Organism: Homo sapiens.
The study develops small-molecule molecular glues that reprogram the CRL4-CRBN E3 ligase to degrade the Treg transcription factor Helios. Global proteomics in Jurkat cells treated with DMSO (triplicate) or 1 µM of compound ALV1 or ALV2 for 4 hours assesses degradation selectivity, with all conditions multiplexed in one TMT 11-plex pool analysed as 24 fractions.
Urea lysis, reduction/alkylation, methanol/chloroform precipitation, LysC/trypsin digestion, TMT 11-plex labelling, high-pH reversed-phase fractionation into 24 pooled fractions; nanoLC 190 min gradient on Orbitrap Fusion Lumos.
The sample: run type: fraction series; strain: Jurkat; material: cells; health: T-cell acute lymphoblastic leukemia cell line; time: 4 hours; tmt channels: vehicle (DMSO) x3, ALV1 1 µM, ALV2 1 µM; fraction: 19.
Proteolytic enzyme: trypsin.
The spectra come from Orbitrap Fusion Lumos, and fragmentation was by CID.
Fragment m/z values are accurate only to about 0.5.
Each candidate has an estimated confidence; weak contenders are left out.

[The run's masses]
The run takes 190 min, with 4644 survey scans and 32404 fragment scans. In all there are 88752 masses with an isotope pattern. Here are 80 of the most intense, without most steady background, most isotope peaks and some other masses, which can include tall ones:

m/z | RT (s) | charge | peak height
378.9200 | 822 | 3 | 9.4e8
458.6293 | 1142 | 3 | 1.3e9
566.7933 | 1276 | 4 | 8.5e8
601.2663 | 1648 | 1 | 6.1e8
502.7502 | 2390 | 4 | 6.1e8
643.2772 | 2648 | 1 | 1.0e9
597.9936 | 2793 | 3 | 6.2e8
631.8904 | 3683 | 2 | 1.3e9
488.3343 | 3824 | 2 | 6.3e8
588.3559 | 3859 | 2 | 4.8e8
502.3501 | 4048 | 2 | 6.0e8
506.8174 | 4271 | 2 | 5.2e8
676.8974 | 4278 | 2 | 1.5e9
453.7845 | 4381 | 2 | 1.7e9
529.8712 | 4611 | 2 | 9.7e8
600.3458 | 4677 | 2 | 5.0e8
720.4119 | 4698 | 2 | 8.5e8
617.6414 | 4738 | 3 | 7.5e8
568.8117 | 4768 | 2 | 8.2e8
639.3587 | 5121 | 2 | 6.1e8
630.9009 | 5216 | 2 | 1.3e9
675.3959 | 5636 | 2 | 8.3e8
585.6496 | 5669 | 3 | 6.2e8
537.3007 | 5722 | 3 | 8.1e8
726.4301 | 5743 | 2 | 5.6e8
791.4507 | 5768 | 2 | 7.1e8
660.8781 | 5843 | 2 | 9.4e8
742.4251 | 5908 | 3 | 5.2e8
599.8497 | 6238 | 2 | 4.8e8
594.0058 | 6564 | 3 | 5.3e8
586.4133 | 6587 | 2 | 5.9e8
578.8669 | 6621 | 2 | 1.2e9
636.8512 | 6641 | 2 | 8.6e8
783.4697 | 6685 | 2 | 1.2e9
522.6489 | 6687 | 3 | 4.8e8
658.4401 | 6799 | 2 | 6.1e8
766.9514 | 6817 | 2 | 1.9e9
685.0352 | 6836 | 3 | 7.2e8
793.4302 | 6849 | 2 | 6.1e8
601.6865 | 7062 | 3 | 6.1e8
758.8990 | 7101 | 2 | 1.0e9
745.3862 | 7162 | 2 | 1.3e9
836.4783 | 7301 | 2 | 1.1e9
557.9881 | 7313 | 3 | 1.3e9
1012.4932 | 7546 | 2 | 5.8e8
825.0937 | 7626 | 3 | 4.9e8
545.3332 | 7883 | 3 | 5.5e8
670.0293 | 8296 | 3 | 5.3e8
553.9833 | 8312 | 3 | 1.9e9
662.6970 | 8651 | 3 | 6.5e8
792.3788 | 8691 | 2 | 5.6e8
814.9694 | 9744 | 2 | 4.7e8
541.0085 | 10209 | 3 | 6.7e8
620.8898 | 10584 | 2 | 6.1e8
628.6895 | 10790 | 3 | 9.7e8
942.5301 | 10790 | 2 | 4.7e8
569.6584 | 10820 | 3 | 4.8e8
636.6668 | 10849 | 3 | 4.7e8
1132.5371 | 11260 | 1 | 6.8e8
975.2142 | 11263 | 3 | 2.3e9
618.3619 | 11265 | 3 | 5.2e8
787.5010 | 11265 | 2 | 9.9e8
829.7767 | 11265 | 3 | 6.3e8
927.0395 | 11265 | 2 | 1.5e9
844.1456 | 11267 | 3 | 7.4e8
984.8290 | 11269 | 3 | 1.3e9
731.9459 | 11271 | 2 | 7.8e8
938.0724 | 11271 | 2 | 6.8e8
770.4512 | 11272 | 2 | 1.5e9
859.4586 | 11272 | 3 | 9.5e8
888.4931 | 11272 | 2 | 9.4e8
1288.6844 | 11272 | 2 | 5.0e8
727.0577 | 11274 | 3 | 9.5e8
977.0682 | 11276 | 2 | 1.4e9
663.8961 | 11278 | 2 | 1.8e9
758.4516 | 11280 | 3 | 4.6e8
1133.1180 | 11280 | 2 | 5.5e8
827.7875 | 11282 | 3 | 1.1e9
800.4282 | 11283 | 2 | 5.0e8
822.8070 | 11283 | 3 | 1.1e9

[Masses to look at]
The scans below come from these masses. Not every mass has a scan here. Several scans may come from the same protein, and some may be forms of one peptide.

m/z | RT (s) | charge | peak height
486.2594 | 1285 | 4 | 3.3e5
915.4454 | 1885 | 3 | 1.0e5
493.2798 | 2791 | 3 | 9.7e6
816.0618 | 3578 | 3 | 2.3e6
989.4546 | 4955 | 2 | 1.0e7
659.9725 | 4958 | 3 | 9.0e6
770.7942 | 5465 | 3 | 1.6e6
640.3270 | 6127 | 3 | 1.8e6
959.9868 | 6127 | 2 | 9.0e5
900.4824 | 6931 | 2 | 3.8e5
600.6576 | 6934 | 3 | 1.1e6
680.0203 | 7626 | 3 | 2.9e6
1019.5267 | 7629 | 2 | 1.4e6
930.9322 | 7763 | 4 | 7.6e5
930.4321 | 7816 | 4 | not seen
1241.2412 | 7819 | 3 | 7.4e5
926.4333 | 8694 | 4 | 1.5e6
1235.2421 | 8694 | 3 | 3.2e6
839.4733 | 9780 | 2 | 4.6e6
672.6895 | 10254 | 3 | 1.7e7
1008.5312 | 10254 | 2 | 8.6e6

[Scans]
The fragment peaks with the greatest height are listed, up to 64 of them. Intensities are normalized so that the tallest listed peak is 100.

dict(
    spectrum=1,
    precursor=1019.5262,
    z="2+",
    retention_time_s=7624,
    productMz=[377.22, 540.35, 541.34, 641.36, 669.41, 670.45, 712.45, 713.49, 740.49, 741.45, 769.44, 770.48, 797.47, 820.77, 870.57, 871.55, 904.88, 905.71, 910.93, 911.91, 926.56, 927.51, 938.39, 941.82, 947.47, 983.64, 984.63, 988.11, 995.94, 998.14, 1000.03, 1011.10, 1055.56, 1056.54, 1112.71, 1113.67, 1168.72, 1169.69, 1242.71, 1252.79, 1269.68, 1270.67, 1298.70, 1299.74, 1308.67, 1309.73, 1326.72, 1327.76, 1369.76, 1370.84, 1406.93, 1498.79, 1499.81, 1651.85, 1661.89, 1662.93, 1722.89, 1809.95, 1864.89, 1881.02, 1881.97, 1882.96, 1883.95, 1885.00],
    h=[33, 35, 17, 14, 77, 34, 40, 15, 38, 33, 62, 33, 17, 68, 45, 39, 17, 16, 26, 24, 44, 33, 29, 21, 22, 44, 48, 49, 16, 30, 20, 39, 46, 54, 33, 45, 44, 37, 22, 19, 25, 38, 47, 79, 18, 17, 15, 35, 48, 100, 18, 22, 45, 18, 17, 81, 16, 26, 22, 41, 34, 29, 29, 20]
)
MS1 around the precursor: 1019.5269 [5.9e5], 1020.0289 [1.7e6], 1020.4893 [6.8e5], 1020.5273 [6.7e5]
Peak annotations:
| m/z | ion |
|---|---|
| 712.45 | y8 |
| 769.44 | y9 |
| 870.57 | y10 |
| 983.64 | y11 |
| 1112.71 | y12 |
| 1298.70 | y14 |
| 1369.76 | y15 |
| 1498.79 | y16 |
| 1661.89 | y17 |
| 377.22 | b1 |
| 540.35 | b2 |
| 669.41 | b3 |
| 740.49 | b4 |
| 797.47 | b5 |
| 926.56 | b6 |
| 1055.56 | b7 |
| 1168.72 | b8 |
| 1269.68 | b9 |
| 1326.72 | b10 |
| 1308.67 | b10-18 |
| 641.36 | a3 |
| 670.45 | b3 isotope |
| 713.49 | y8 isotope |
| 770.48 | y9 isotope |
| 927.51 | b6 isotope |
| 1169.69 | b8 isotope |
| 1309.73 | b10-18 isotope |
Proposed peptide: (+229.16)-FYEAGEELTGPGAVAAAR
Reliability: very high
From: Probable fibrosin-1 (FBRS, Q9HAH7)

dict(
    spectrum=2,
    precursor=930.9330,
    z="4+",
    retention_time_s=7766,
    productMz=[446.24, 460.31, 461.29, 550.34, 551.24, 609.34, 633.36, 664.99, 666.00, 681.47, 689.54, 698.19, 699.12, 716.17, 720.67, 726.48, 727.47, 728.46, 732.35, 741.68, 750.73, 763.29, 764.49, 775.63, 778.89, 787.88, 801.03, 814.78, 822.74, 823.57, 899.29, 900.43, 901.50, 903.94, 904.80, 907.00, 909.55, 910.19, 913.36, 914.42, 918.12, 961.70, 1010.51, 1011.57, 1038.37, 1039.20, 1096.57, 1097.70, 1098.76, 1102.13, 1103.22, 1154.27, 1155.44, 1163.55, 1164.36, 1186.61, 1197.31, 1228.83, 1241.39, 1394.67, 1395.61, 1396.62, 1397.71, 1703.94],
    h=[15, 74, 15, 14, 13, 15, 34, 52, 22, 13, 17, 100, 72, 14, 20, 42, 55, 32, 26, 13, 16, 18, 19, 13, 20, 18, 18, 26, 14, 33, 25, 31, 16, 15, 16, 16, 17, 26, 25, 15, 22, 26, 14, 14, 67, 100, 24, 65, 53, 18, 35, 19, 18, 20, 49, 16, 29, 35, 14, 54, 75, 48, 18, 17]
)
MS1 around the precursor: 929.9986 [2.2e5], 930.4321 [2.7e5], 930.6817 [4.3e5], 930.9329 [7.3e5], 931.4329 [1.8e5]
Peak annotations:
| m/z | ion |
|---|---|
| 446.24 | y4 |
| 609.34 | y5 |
| 1096.57 | y10 |
| 1394.67 | y13 |
| 698.19 | y13^2 |
| 1038.37 | y19^2 |
| 1102.13 | y21^2 |
| 460.31 | b2 |
| 727.47 | b5 |
| 1010.51 | b8 |
| 664.99 | b11^2 |
| 1097.70 | b20^2 |
| 1154.27 | b21-18^2 |
| 1163.55 | b10-18 or b21^2 |
| 461.29 | b2 isotope |
| 728.46 | b5 isotope |
Proposed peptide: (+229.16)-TEPGIGPEGNM(+15.99)STGAPQPNLMPSNPDSGMYSPSR picked at isotope +2
Reliability: high
From: AT-rich interactive domain-containing protein 1A (ARID1A, O14497)

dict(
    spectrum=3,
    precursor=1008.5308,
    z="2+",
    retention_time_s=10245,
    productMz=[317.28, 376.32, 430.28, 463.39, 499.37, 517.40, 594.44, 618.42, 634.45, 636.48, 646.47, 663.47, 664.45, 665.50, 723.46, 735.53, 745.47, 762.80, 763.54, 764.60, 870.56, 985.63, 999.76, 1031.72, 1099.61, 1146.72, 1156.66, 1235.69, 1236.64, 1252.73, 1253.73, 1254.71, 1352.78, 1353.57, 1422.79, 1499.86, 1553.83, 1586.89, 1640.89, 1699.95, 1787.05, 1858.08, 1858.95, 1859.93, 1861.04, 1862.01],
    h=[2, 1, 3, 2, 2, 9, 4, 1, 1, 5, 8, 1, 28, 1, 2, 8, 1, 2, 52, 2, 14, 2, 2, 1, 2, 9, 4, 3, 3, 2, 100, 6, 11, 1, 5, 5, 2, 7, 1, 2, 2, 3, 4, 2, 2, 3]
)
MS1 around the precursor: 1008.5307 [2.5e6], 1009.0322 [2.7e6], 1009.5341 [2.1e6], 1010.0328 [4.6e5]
Peak annotations:
| m/z | ion |
|---|---|
| 376.32 | y1 |
| 463.39 | y2 |
| 594.44 | y3 |
| 723.46 | y4 |
| 870.56 | y5 |
| 985.63 | y6 |
| 1156.66 | y8 |
| 1253.73 | y9 |
| 1352.78 | y10 |
| 1499.86 | y11 |
| 1586.89 | y12 |
| 1699.95 | y13 |
| 317.28 | b1 |
| 430.28 | b2 |
| 517.40 | b3 |
| 664.45 | b4 |
| 763.54 | b5 |
| 1031.72 | b8 |
| 1146.72 | b9 |
| 1422.79 | b11 |
| 1553.83 | b12 |
| 1640.89 | b13 |
| 1235.69 | y9-18 |
| 499.37 | b3-18 |
| 646.47 | b4-18 |
| 636.48 | a4 |
| 735.53 | a5 |
| 999.76 | parent-18^2 |
| 665.50 | b4 isotope |
| 764.60 | b5 isotope |
| 1254.71 | y9 isotope |
Proposed peptide: (+229.16)-SLSFVPGNDFEMSK(+229.16)
Reliability: very high
From: AT-rich interactive domain-containing protein 1A (ARID1A, O14497)

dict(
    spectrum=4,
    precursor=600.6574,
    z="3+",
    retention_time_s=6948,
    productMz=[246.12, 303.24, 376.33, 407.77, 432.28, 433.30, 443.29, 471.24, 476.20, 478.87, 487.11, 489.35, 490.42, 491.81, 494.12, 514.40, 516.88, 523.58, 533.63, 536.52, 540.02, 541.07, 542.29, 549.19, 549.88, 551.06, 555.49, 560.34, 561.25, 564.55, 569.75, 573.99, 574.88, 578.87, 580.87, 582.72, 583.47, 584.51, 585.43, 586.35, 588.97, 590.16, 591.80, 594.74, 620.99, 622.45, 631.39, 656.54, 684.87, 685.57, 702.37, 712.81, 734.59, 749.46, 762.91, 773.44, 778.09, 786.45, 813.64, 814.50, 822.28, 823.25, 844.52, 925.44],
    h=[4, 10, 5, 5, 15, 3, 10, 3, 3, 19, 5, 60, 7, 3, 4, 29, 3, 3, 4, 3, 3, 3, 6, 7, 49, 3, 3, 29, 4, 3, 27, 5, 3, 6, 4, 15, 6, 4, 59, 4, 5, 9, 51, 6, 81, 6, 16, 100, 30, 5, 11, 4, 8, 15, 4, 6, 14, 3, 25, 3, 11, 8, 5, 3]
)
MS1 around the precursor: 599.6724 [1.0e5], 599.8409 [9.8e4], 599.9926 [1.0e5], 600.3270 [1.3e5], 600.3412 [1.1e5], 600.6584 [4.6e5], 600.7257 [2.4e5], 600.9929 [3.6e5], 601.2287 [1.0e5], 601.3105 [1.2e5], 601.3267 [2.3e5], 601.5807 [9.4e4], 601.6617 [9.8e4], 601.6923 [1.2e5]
Peak annotations:
| m/z | ion |
|---|---|
| 246.12 | y2 |
| 303.24 | y3 |
| 432.28 | y4 |
| 489.35 | y5 |
| 560.34 | y6 |
| 631.39 | y7 |
| 702.37 | y8 |
| 773.44 | y9 |
| 844.52 | y10 |
| 443.29 | b9^2 |
| 478.87 | b10^2 |
| 514.40 | b11^2 |
| 549.88 | b12^2 |
| 585.43 | b13^2 |
| 620.99 | b14^2 |
| 656.54 | b15^2 |
| 684.87 | b16^2 |
| 749.46 | b17^2 |
| 778.09 | b18^2 |
| 813.64 | b19^2 |
| 471.24 | y5-18 |
| 542.29 | y6-18 |
| 433.30 | y4 isotope |
| 490.42 | y5 isotope |
| 561.25 | y6 isotope |
Proposed peptide: (+229.16)-GTAAAAAAAAAAAAAGEGAR
Reliability: very high
From: Magnesium transporter NIPA1 (NIPA1, Q7RTP0)

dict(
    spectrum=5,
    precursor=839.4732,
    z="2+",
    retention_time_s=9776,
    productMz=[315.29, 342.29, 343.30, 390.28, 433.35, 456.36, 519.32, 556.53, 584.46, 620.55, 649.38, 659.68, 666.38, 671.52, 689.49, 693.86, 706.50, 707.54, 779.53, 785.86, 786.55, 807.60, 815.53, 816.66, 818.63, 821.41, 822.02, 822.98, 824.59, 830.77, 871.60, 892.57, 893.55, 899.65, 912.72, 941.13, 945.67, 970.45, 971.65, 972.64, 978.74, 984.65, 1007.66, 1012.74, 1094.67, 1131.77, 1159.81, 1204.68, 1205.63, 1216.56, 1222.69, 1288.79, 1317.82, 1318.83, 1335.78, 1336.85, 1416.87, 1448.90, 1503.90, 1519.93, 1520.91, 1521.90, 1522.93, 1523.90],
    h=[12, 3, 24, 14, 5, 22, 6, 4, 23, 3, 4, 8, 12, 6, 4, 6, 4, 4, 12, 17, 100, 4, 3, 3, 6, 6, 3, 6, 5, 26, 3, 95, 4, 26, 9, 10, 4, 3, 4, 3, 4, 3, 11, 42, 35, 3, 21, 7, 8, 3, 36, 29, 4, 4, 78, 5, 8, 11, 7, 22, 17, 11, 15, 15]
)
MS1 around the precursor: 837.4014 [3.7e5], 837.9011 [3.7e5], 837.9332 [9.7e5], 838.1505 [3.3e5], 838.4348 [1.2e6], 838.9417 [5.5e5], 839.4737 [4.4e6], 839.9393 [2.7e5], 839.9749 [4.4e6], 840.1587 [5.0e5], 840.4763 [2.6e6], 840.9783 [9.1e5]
Peak annotations:
| m/z | ion |
|---|---|
| 390.28 | y3 |
| 519.32 | y4 |
| 666.38 | y5 |
| 779.53 | y6 |
| 892.57 | y7 |
| 1007.66 | y8 |
| 1094.67 | y9 |
| 1222.69 | y10 |
| 1335.78 | y11 |
| 343.30 | b1 |
| 456.36 | b2 |
| 584.46 | b3 |
| 671.52 | b4 |
| 786.55 | b5 |
| 899.65 | b6 |
| 1012.74 | b7 |
| 1159.81 | b8 |
| 1288.79 | b9 |
| 1416.87 | b10 |
| 1503.90 | b11 |
| 649.38 | y5-17 |
| 1204.68 | y10-18 |
| 1205.63 | y10-17 |
| 1317.82 | y11-18 |
| 1318.83 | y11-17 |
| 315.29 | a1 |
| 556.53 | a3 |
| 871.60 | a6 |
| 984.65 | a7 |
| 1131.77 | a8 |
| 830.77 | parent-18^2 |
| 893.55 | y7 isotope |
| 1336.85 | y11 isotope |
Proposed peptide: (+229.16)-ILQSDLLFEQSR
Reliability: very high
From: tRNA-specific adenosine deaminase 1 (ADAT1, Q9BUB4)

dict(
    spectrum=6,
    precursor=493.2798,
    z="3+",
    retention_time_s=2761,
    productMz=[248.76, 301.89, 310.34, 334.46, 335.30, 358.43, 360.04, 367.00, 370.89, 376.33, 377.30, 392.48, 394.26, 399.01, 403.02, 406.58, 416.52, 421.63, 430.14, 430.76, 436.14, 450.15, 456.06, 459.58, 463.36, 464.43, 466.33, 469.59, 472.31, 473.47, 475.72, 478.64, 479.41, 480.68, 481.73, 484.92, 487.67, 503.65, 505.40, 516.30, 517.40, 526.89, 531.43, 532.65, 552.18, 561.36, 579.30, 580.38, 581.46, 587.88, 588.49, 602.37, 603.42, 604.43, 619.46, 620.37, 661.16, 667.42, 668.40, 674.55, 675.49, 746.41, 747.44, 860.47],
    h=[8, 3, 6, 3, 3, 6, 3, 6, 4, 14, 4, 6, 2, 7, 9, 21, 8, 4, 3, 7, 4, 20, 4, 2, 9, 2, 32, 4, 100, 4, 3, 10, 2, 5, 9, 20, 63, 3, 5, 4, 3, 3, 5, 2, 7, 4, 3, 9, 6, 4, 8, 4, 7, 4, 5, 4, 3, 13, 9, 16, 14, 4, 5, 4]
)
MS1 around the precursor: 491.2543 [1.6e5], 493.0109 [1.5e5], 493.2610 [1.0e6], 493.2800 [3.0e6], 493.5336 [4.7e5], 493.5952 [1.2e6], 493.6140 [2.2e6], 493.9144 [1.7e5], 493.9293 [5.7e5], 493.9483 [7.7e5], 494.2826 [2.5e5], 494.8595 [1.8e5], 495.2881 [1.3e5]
Peak annotations:
| m/z | ion |
|---|---|
| 376.33 | y1 |
| 580.38 | y3 |
| 667.42 | y4 |
| 403.02 | y5^2 |
| 561.36 | b3 |
| 674.55 | b4 |
| 406.58 | b5^2 |
| 478.64 | b7^2 |
| 450.15 | b6^2 or y6-18^2 |
| 487.67 | parent-18^3 |
| 377.30 | y1 isotope |
Proposed peptide: (+229.16)-SPFLHSGM(+15.99)K(+229.16)
Reliability: very high
From: AT-rich interactive domain-containing protein 1A (ARID1A, O14497)

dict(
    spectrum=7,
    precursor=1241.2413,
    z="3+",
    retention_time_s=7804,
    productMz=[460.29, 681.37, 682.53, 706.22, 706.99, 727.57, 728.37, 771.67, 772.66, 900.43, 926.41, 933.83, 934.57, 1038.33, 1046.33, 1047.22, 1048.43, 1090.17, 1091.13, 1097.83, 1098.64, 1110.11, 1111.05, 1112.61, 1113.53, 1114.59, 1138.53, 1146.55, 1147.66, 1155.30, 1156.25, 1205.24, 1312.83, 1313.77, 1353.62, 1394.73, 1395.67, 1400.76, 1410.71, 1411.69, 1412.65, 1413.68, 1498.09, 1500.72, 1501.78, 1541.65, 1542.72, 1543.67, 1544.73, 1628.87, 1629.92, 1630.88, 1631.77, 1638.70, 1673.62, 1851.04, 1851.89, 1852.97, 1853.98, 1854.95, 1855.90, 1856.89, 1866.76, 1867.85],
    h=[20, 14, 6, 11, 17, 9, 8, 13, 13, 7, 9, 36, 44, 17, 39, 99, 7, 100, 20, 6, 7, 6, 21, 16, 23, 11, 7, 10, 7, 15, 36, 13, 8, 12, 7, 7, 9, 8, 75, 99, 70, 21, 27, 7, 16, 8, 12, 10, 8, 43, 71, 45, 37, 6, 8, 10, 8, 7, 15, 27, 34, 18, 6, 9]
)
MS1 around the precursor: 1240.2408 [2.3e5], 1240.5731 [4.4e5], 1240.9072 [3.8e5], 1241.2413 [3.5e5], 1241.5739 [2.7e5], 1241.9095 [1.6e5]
Peak annotations:
| m/z | ion |
|---|---|
| 900.43 | y8 |
| 1112.61 | y10 |
| 1411.69 | y13 |
| 706.22 | y13^2 |
| 1542.72 | y14 |
| 1866.76 | y17 |
| 933.83 | y17^2 |
| 1046.33 | y19^2 |
| 460.29 | b2 |
| 727.57 | b5 |
| 1312.83 | b11 |
| 1500.72 | b13 |
| 1628.87 | b15 |
| 1853.98 | b17 |
| 1155.30 | b21^2 |
| 1353.62 | b25^2 |
| 1410.71 | b26^2 |
| 1394.73 | y13-17 |
| 1638.70 | y15-17 |
| 1412.65 | y13 isotope |
| 1543.67 | y14 isotope |
| 1867.85 | y17 isotope |
Proposed peptide: (+229.16)-TEPGIGPEGNMSTGAPQPNLMPSN(+0.98)PDSGM(+15.99)YSPSR picked at isotope +2
Reliability: low
Next best: (+229.16)-TEPGIGPEGNMSTGAPQPNLMPSNPDSGM(+15.99)YSPSR picked at isotope +3 (very low); (+229.16)-TEPGIGPEGNMSTGAPQPN(+0.98)LMPSNPDSGM(+15.99)YSPSR picked at isotope +2 (very low)
From: AT-rich interactive domain-containing protein 1A (ARID1A, O14497)

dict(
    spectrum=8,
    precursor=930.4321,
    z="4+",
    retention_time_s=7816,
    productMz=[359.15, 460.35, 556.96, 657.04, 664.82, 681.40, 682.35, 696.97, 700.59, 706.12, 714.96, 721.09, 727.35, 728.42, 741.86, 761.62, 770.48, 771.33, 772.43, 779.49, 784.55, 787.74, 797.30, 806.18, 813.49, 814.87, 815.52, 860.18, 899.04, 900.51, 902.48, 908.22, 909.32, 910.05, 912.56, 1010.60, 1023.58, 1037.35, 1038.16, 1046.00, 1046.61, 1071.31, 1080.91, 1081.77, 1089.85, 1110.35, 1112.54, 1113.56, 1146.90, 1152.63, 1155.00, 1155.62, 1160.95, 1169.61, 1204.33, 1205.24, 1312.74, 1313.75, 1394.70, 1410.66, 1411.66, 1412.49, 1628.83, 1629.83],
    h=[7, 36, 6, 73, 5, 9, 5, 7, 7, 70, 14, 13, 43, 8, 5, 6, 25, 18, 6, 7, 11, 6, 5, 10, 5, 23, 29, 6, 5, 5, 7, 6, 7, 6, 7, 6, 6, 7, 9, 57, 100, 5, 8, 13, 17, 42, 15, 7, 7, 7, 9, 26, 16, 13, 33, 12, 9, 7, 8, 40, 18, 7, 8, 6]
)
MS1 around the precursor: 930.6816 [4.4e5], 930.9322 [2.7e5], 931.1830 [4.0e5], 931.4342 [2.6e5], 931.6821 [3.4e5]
Peak annotations:
| m/z | ion |
|---|---|
| 359.15 | y3 |
| 813.49 | y7 |
| 900.51 | y8 |
| 1112.54 | y10 |
| 556.96 | y10^2 |
| 1410.66 | y13 |
| 706.12 | y13^2 |
| 1046.00 | y19^2 |
| 1081.77 | y20^2 |
| 1110.35 | y21^2 |
| 1160.95 | y22^2 |
| 1204.33 | y23^2 |
| 460.35 | b2 |
| 727.35 | b5 |
| 784.55 | b6 |
| 1010.60 | b8 |
| 1312.74 | b11 |
| 657.04 | b11^2 |
| 1628.83 | b15 |
| 814.87 | b15^2 |
| 1089.85 | b20^2 |
| 1155.00 | b21^2 |
| 728.42 | b5 isotope |
| 1113.56 | y10 isotope |
| 1313.75 | b11 isotope |
| 1411.66 | y13 isotope |
| 1629.83 | b15 isotope |
Proposed peptide: (+229.16)-TEPGIGPEGNMSTGAPQPNLMPSNPDSGM(+15.99)YSPSR
Reliability: very high
From: AT-rich interactive domain-containing protein 1A (ARID1A, O14497)

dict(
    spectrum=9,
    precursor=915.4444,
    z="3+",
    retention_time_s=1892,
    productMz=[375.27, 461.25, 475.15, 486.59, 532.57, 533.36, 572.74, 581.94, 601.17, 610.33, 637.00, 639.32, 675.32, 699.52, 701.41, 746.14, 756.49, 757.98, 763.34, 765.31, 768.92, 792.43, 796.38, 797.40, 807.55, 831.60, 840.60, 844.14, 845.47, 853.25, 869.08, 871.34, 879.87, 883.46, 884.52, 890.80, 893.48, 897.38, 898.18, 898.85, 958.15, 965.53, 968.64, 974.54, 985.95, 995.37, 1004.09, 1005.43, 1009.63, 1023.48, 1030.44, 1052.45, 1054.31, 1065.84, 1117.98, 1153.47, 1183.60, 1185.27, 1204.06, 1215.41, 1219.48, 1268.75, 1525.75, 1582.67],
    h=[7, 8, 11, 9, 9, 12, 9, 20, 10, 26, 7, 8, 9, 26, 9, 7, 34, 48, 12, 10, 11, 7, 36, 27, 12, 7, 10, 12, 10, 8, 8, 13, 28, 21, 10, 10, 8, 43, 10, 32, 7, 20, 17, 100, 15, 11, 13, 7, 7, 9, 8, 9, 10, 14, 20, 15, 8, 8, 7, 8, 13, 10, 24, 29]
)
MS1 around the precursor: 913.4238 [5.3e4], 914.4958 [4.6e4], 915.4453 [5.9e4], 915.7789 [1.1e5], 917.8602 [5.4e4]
Peak annotations:
| m/z | ion |
|---|---|
| 699.52 | y4 |
| 756.49 | y5 |
| 871.34 | y6 |
| 968.64 | y7 |
| 1065.84 | y8 |
| 533.36 | y8^2 |
| 581.94 | y9^2 |
| 1219.48 | y10 |
| 610.33 | y10^2 |
| 796.38 | y13^2 |
| 897.38 | y15^2 |
| 974.54 | y17^2 |
| 1117.98 | y20^2 |
| 1204.06 | y22^2 |
| 639.32 | b6 |
| 1052.45 | b11 |
| 1268.75 | b13 |
| 1525.75 | b15 |
| 763.34 | b15^2 |
| 1582.67 | b16 |
| 840.60 | b17^2 |
| 995.37 | b20^2 |
| 1023.48 | b21^2 |
| 1185.27 | b24^2 |
| 965.53 | y17-18^2 |
| 831.60 | b17-18^2 |
| 985.95 | b20-18^2 |
| 1153.47 | b12 or y21^2 |
Proposed peptide: HVTTAEGTPGTTDQEGPPPDGPPEK(+229.16)
Reliability: very high
From: AT-rich interactive domain-containing protein 1A (ARID1A, O14497)

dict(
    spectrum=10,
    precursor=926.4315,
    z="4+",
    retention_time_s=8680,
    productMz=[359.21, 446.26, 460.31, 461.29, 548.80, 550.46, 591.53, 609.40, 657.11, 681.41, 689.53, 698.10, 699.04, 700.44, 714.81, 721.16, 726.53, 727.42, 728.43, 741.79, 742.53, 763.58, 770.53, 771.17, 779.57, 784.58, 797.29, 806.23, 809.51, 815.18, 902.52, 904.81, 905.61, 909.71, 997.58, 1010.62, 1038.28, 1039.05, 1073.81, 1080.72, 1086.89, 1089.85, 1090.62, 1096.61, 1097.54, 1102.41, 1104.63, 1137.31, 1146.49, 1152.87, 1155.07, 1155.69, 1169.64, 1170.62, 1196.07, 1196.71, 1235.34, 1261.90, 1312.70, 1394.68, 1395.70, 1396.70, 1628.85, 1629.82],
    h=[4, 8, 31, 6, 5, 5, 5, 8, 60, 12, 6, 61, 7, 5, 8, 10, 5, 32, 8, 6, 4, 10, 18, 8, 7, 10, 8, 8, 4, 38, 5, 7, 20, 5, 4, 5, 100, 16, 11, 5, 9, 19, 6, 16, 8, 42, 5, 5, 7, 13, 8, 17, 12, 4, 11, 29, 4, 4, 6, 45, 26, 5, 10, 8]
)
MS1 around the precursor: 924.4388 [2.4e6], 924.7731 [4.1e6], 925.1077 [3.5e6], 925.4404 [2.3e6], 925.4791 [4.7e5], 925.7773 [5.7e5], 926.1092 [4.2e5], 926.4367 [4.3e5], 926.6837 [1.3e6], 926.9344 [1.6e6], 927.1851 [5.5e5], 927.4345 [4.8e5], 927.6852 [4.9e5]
Compared with scan 8, the neutral mass is about 16.00 Da lighter. The peaks in common include scan 8's b8, b11, b11^2, b15, b15^2, b20^2, b21^2 and y3. Moved by the same mass, divided by the ion's charge: scan 8's y7 to 797.29, y10 to 1096.61, y10^2 to 548.80, y13 to 1394.68, y13^2 to 698.10.
Peak annotations:
| m/z | ion |
|---|---|
| 359.21 | y3 |
| 446.26 | y4 |
| 609.40 | y5 |
| 797.29 | y7 |
| 1096.61 | y10 |
| 548.80 | y10^2 |
| 1394.68 | y13 |
| 698.10 | y13^2 |
| 763.58 | y14^2 |
| 1038.28 | y19^2 |
| 1073.81 | y20^2 |
| 1102.41 | y21^2 |
| 1152.87 | y22^2 |
| 1196.07 | y23^2 |
| 1261.90 | y24^2 |
| 460.31 | b2 |
| 727.42 | b5 |
| 784.58 | b6 |
| 1010.62 | b8 |
| 1312.70 | b11 |
| 657.11 | b11^2 |
| 700.44 | b12^2 |
| 1628.85 | b15 |
| 815.18 | b15^2 |
| 1089.85 | b20^2 |
| 1155.07 | b21^2 |
| 1080.72 | b20-18^2 |
| 461.29 | b2 isotope |
| 728.43 | b5 isotope |
| 1097.54 | y10 isotope |
| 1395.70 | y13 isotope |
| 1629.82 | b15 isotope |
Proposed peptide: (+229.16)-TEPGIGPEGNMSTGAPQPNLMPSNPDSGMYSPSR
Reliability: very high
From: AT-rich interactive domain-containing protein 1A (ARID1A, O14497)

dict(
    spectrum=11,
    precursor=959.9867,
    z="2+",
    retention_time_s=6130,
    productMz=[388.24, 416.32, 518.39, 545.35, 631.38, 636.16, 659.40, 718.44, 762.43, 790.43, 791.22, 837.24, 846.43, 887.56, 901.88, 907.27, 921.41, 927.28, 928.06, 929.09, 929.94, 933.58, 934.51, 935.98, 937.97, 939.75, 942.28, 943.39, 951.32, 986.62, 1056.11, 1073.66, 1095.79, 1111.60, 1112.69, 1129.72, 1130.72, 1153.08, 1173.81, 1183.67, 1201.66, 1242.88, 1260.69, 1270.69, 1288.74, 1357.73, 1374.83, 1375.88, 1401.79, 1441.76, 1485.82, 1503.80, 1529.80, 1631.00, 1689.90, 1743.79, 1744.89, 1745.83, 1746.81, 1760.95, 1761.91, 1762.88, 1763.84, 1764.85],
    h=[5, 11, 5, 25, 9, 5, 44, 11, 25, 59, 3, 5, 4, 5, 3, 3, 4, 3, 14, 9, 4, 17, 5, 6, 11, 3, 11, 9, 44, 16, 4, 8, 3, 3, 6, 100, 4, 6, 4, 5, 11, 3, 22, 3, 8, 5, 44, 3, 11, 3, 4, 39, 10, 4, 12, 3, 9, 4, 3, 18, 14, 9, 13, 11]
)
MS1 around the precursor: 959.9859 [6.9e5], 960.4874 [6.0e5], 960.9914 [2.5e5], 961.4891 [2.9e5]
Peak annotations:
| m/z | ion |
|---|---|
| 518.39 | y4 |
| 718.44 | y6 |
| 846.43 | y7 |
| 933.58 | y8 |
| 1129.72 | y10 |
| 1260.69 | y11 |
| 1374.83 | y12 |
| 1503.80 | y13 |
| 416.32 | b1 |
| 545.35 | b2 |
| 659.40 | b3 |
| 790.43 | b4 |
| 887.56 | b5 |
| 986.62 | b6 |
| 1073.66 | b7 |
| 1201.66 | b8 |
| 1288.74 | b9 |
| 1401.79 | b10 |
| 1529.80 | b11 |
| 1631.00 | b12 |
| 1744.89 | b13 |
| 1111.60 | y10-18 |
| 1112.69 | y10-17 |
| 1357.73 | y12-17 |
| 1485.82 | y13-18 |
| 1183.67 | b8-18 |
| 1270.69 | b9-18 |
| 388.24 | a1 |
| 762.43 | a4 |
| 631.38 | y5 or a3 |
| 951.32 | parent-18^2 |
| 934.51 | y8 isotope |
| 1130.72 | y10 isotope |
| 1375.88 | y12 isotope |
| 1745.83 | b13 isotope |
Proposed peptide: (+229.16)-WENMPVSQSLQTNR
Reliability: very high
From: Vacuolar protein-sorting-associated protein 36 (VPS36, Q86VN1)

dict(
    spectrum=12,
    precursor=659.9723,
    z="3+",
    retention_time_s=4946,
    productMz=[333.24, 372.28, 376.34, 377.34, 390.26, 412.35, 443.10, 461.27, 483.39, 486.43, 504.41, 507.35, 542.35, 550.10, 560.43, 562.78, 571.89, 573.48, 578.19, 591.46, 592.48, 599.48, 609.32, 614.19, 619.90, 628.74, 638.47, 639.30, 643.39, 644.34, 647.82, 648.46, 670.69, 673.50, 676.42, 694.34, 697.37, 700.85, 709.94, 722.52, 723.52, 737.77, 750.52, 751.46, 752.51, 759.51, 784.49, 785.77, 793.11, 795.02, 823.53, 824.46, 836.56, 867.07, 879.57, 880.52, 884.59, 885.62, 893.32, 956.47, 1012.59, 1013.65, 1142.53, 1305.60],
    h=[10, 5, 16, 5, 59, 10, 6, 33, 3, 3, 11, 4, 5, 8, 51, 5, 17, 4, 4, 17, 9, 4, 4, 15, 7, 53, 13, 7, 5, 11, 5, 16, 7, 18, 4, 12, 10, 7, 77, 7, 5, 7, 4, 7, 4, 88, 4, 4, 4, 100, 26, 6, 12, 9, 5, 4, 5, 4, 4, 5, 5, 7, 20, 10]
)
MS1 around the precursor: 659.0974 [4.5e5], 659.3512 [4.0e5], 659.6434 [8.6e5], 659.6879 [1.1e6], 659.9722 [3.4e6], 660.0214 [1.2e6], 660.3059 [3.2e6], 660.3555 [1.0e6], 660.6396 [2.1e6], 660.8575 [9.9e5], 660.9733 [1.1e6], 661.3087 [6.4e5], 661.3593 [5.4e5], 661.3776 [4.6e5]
Peak annotations:
| m/z | ion |
|---|---|
| 333.24 | y3 |
| 461.27 | y5 |
| 560.43 | y6 |
| 673.50 | y7 |
| 836.56 | y8 |
| 483.39 | y9^2 |
| 697.37 | b3 |
| 784.49 | b4 |
| 956.47 | b6 |
| 1142.53 | b8 |
| 571.89 | b8^2 |
| 1305.60 | b9 |
| 709.94 | b10^2 |
| 759.51 | b11^2 |
| 823.53 | b13^2 |
| 867.07 | b14^2 |
| 372.28 | y4-18 |
| 542.35 | y6-18 |
| 562.78 | b8-18^2 |
| 644.34 | b9-18^2 |
| 700.85 | b10-18^2 |
| 750.52 | b11-18^2 |
| 390.26 | y4 or b1 |
| 795.02 | y15^2 or b12^2 |
Proposed peptide: (+229.16)-C(+57.02)C(+57.02)FSGDGEYIVAGSAR
Reliability: very high
From: Retinoblastoma-binding protein 5 (RBBP5, Q15291)

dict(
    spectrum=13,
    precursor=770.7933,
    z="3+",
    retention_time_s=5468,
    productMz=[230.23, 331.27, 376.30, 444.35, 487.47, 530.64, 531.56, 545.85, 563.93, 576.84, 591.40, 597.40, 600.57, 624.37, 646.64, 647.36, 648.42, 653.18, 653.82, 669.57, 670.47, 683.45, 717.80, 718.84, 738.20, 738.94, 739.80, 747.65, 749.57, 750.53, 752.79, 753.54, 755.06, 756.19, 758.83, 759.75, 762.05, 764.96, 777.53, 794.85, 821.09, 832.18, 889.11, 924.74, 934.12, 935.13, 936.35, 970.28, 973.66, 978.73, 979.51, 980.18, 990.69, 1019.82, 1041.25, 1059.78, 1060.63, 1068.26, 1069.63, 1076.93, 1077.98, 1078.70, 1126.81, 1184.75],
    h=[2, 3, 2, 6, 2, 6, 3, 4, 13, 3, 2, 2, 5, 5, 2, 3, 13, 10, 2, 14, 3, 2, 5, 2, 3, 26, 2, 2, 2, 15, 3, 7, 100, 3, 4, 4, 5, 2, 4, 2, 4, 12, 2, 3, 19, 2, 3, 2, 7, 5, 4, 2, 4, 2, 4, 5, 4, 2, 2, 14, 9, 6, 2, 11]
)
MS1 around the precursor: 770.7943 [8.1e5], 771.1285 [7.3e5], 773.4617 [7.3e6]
Peak annotations:
| m/z | ion |
|---|---|
| 376.30 | y1 |
| 591.40 | y4 |
| 648.42 | y5 |
| 777.53 | y6 |
| 973.66 | y8 |
| 487.47 | y8^2 |
| 1184.75 | y10 |
| 821.09 | y12^2 |
| 934.12 | y14^2 |
| 990.69 | y15^2 |
| 331.27 | b1 |
| 444.35 | b2 |
| 1126.81 | b6 |
| 563.93 | b6^2 |
| 669.57 | b8^2 |
| 832.18 | b11^2 |
| 889.11 | b13^2 |
| 924.74 | b14^2 |
Proposed peptide: (+229.16)-TLPEVK(+229.16)PNPVEGGASK(+229.16)
Reliability: very high
From: Glutamate--cysteine ligase catalytic subunit (GCLC, P48506)

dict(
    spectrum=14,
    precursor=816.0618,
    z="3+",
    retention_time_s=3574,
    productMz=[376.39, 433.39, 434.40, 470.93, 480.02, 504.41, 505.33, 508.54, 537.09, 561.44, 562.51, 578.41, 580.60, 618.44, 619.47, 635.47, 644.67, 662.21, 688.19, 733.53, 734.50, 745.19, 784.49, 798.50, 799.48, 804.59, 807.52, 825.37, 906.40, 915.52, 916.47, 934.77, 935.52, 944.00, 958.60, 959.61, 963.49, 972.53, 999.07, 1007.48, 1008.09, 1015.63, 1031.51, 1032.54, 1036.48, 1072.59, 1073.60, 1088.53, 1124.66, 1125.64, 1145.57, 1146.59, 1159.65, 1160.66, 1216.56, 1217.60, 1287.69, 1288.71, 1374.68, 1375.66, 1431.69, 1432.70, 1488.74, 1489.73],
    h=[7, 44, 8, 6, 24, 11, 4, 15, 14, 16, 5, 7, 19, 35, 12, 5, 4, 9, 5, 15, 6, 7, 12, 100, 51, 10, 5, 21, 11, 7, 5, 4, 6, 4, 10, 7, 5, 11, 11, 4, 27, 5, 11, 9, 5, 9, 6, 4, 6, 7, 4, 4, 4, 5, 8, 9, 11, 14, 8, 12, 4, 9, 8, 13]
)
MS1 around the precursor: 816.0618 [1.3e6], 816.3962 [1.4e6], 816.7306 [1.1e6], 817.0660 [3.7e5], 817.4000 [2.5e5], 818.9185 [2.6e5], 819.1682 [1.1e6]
Peak annotations:
| m/z | ion |
|---|---|
| 376.39 | y1 |
| 433.39 | y2 |
| 504.41 | y3 |
| 561.44 | y4 |
| 618.44 | y5 |
| 733.53 | y6 |
| 958.60 | y8 |
| 480.02 | y8^2 |
| 1015.63 | y9 |
| 508.54 | y9^2 |
| 1072.59 | y10 |
| 537.09 | y10^2 |
| 1159.65 | y11 |
| 580.60 | y11^2 |
| 662.21 | y12^2 |
| 825.37 | y16^2 |
| 999.07 | y19^2 |
| 578.41 | b3 |
| 798.50 | b5 |
| 1124.66 | b9 |
| 1287.69 | b10 |
| 1374.68 | b11 |
| 1431.69 | b12 |
| 1488.74 | b13 |
| 1007.48 | b19^2 |
| 784.49 | b14-18^2 |
| 434.40 | y2 isotope |
| 505.33 | y3 isotope |
| 562.51 | y4 isotope |
| 619.47 | y5 isotope |
| 734.50 | y6 isotope |
| 799.48 | b5 isotope |
| 959.61 | y8 isotope |
| 1073.60 | y10 isotope |
Proposed peptide: (+229.16)-GYQGYPGGDYSGGPQDGGAGK(+229.16)
Reliability: very high
From: AT-rich interactive domain-containing protein 1A (ARID1A, O14497)

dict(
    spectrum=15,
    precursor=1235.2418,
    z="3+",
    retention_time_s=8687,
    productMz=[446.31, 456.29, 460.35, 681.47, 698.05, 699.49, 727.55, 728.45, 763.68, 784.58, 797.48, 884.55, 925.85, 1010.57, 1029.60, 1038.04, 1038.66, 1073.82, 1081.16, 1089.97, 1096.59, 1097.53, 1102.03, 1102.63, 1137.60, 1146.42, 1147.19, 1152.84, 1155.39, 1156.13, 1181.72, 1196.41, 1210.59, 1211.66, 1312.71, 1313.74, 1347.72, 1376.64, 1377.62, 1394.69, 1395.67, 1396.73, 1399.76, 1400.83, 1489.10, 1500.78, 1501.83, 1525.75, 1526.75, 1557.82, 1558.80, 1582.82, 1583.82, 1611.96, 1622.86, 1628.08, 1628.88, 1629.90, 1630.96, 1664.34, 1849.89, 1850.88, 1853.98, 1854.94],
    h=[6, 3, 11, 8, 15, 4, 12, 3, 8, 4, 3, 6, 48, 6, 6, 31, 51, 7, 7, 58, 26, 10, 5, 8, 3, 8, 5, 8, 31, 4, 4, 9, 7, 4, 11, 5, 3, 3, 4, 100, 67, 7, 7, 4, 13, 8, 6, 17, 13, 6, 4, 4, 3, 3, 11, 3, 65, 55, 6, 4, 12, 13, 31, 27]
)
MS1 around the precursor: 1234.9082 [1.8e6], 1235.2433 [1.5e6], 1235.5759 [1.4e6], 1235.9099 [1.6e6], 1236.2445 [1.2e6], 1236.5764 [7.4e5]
Relative to scan 10, this peptide measures about 1.01 Da heavier. Recurring here: that scan's y10, y13, y13^2, y14^2, y19^2, y21^2, y22^2 and y23^2.
Peak annotations:
| m/z | ion |
|---|---|
| 446.31 | y4 |
| 797.48 | y7 |
| 884.55 | y8 |
| 1096.59 | y10 |
| 1210.59 | y11 |
| 1394.69 | y13 |
| 698.05 | y13^2 |
| 1525.75 | y14 |
| 763.68 | y14^2 |
| 925.85 | y17^2 |
| 1038.66 | y19^2 |
| 1102.63 | y21^2 |
| 1152.84 | y22^2 |
| 1196.41 | y23^2 |
| 1347.72 | y26^2 |
| 1489.10 | y29^2 |
| 1622.86 | y32^2 |
| 460.35 | b2 |
| 727.55 | b5 |
| 784.58 | b6 |
| 1010.57 | b8 |
| 1181.72 | b10 |
| 1312.71 | b11 |
| 1399.76 | b12 |
| 1500.78 | b13 |
| 1557.82 | b14 |
| 1628.88 | b15 |
| 1853.98 | b17 |
| 1089.97 | b20^2 |
| 1155.39 | b21^2 |
| 1376.64 | y13-18 |
| 1377.62 | y13-17 |
| 1029.60 | y19-18^2 |
| 1081.16 | b20-18^2 |
| 1664.34 | b31-18^2 |
| 699.49 | a5 |
| 728.45 | b5 isotope |
| 1097.53 | y10 isotope |
| 1211.66 | y11 isotope |
| 1313.74 | b11 isotope |
| 1395.67 | y13 isotope |
| 1400.83 | b12 isotope |
| 1501.83 | b13 isotope |
| 1526.75 | y14 isotope |
| 1558.80 | b14 isotope |
| 1854.94 | b17 isotope |
Proposed peptide: (+229.16)-TEPGIGPEGNMSTGAPQPN(+0.98)LMPSNPDSGMYSPSR
Reliability: low
Next best: (+229.16)-TEPGIGPEGNMSTGAPQPNLMPSNPDSGMYSPSR picked at isotope +1 (very low); (+229.16)-TEPGIGPEGNMSTGAPQ(+0.98)PNLMPSNPDSGMYSPSR (very low); (+229.16)-TEPGIGPEGNMSTGAPQPNLMPSN(+0.98)PDSGMYSPSR (very low)
From: AT-rich interactive domain-containing protein 1A (ARID1A, O14497)

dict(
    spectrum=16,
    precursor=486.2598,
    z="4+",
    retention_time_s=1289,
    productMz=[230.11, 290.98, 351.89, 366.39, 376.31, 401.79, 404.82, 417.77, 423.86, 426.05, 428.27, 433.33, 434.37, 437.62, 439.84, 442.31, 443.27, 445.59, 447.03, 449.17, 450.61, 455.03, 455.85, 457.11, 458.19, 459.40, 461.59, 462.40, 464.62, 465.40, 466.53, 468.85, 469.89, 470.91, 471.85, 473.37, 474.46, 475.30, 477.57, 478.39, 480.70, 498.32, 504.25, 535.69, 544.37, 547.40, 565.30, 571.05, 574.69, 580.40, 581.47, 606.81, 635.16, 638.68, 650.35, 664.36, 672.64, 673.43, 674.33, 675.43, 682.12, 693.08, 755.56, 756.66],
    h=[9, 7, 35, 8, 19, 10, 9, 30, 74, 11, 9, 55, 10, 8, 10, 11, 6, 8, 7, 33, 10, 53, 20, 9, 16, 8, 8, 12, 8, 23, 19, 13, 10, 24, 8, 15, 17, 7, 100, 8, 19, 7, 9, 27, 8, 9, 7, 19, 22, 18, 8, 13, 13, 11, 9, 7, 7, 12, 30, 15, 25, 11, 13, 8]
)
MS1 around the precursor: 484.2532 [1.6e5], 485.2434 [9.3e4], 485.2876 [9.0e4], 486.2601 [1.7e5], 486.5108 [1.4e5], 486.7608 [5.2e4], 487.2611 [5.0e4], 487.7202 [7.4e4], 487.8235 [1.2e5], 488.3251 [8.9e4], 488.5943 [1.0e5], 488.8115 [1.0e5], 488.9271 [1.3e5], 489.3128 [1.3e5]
Peak annotations:
| m/z | ion |
|---|---|
| 376.31 | y1 |
| 433.33 | y2 |
| 580.40 | y3 |
| 571.05 | y8^2 |
| 635.16 | y10^2 |
| 423.86 | y10^3 |
| 674.33 | b4 |
| 682.12 | b11^2 |
| 455.03 | b11^3 |
| 755.56 | b12^2 |
| 650.35 | y4-17 |
| 565.30 | b9-18^2 |
| 434.37 | y2 isotope |
| 581.47 | y3 isotope |
| 675.43 | b4 isotope |
Proposed peptide: (+229.16)-EVTN(+0.98)GAAHHQSFGK(+229.16)
Reliability: high
From: tRNA-specific adenosine deaminase 1 (ADAT1, Q9BUB4)

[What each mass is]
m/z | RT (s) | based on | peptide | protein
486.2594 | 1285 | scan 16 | (+229.16)-EVTN(+0.98)GAAHHQSFGK(+229.16) | ADAT1
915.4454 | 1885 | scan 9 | HVTTAEGTPGTTDQEGPPPDGPPEK(+229.16) | ARID1A
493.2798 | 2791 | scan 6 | (+229.16)-SPFLHSGM(+15.99)K(+229.16) | ARID1A
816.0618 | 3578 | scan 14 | (+229.16)-GYQGYPGGDYSGGPQDGGAGK(+229.16) | ARID1A
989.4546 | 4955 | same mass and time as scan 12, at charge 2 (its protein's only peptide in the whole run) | (+229.16)-C(+57.02)C(+57.02)FSGDGEYIVAGSAR | RBBP5 (rests on one peptide)
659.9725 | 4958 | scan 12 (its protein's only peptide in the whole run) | (+229.16)-C(+57.02)C(+57.02)FSGDGEYIVAGSAR | RBBP5 (rests on one peptide)
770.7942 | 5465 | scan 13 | (+229.16)-TLPEVK(+229.16)PNPVEGGASK(+229.16) | GCLC
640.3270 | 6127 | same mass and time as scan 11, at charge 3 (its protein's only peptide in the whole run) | (+229.16)-WENMPVSQSLQTNR | VPS36 (rests on one peptide)
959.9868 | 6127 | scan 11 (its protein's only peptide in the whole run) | (+229.16)-WENMPVSQSLQTNR | VPS36 (rests on one peptide)
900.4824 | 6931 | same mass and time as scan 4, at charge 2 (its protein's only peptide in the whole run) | (+229.16)-GTAAAAAAAAAAAAAGEGAR | NIPA1 (rests on one peptide)
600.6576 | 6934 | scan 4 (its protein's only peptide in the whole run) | (+229.16)-GTAAAAAAAAAAAAAGEGAR | NIPA1 (rests on one peptide)
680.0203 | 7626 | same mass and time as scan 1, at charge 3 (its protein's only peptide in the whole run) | (+229.16)-FYEAGEELTGPGAVAAAR | FBRS (rests on one peptide)
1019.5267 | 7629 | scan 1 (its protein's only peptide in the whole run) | (+229.16)-FYEAGEELTGPGAVAAAR | FBRS (rests on one peptide)
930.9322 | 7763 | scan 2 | (+229.16)-TEPGIGPEGNM(+15.99)STGAPQPNLMPSNPDSGMYSPSR picked at isotope +2 | ARID1A
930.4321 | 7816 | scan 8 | (+229.16)-TEPGIGPEGNMSTGAPQPNLMPSNPDSGM(+15.99)YSPSR | ARID1A
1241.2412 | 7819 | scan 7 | (+229.16)-TEPGIGPEGNMSTGAPQPNLMPSN(+0.98)PDSGM(+15.99)YSPSR picked at isotope +2 (uncertain) | ARID1A
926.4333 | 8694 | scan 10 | (+229.16)-TEPGIGPEGNMSTGAPQPNLMPSNPDSGMYSPSR | ARID1A
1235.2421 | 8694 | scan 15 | (+229.16)-TEPGIGPEGNMSTGAPQPN(+0.98)LMPSNPDSGMYSPSR (uncertain) | ARID1A
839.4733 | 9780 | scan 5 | (+229.16)-ILQSDLLFEQSR | ADAT1
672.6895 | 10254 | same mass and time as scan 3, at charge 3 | (+229.16)-SLSFVPGNDFEMSK(+229.16) | ARID1A
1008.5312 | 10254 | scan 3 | (+229.16)-SLSFVPGNDFEMSK(+229.16) | ARID1A

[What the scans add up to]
- Scans 2, 3, 6, 7, 8, 9, 10, 14 and 15: 5 peptides of AT-rich interactive domain-containing protein 1A (ARID1A, O14497). These scans cover residues 307-327, 1290-1323, 1604-1612, 1881-1905 and 1990-2003 of its 2285 residues.
- Scans 5 and 16: 2 peptides of tRNA-specific adenosine deaminase 1 (ADAT1, Q9BUB4). These scans cover residues 207-220 and 366-377 of its 502 residues.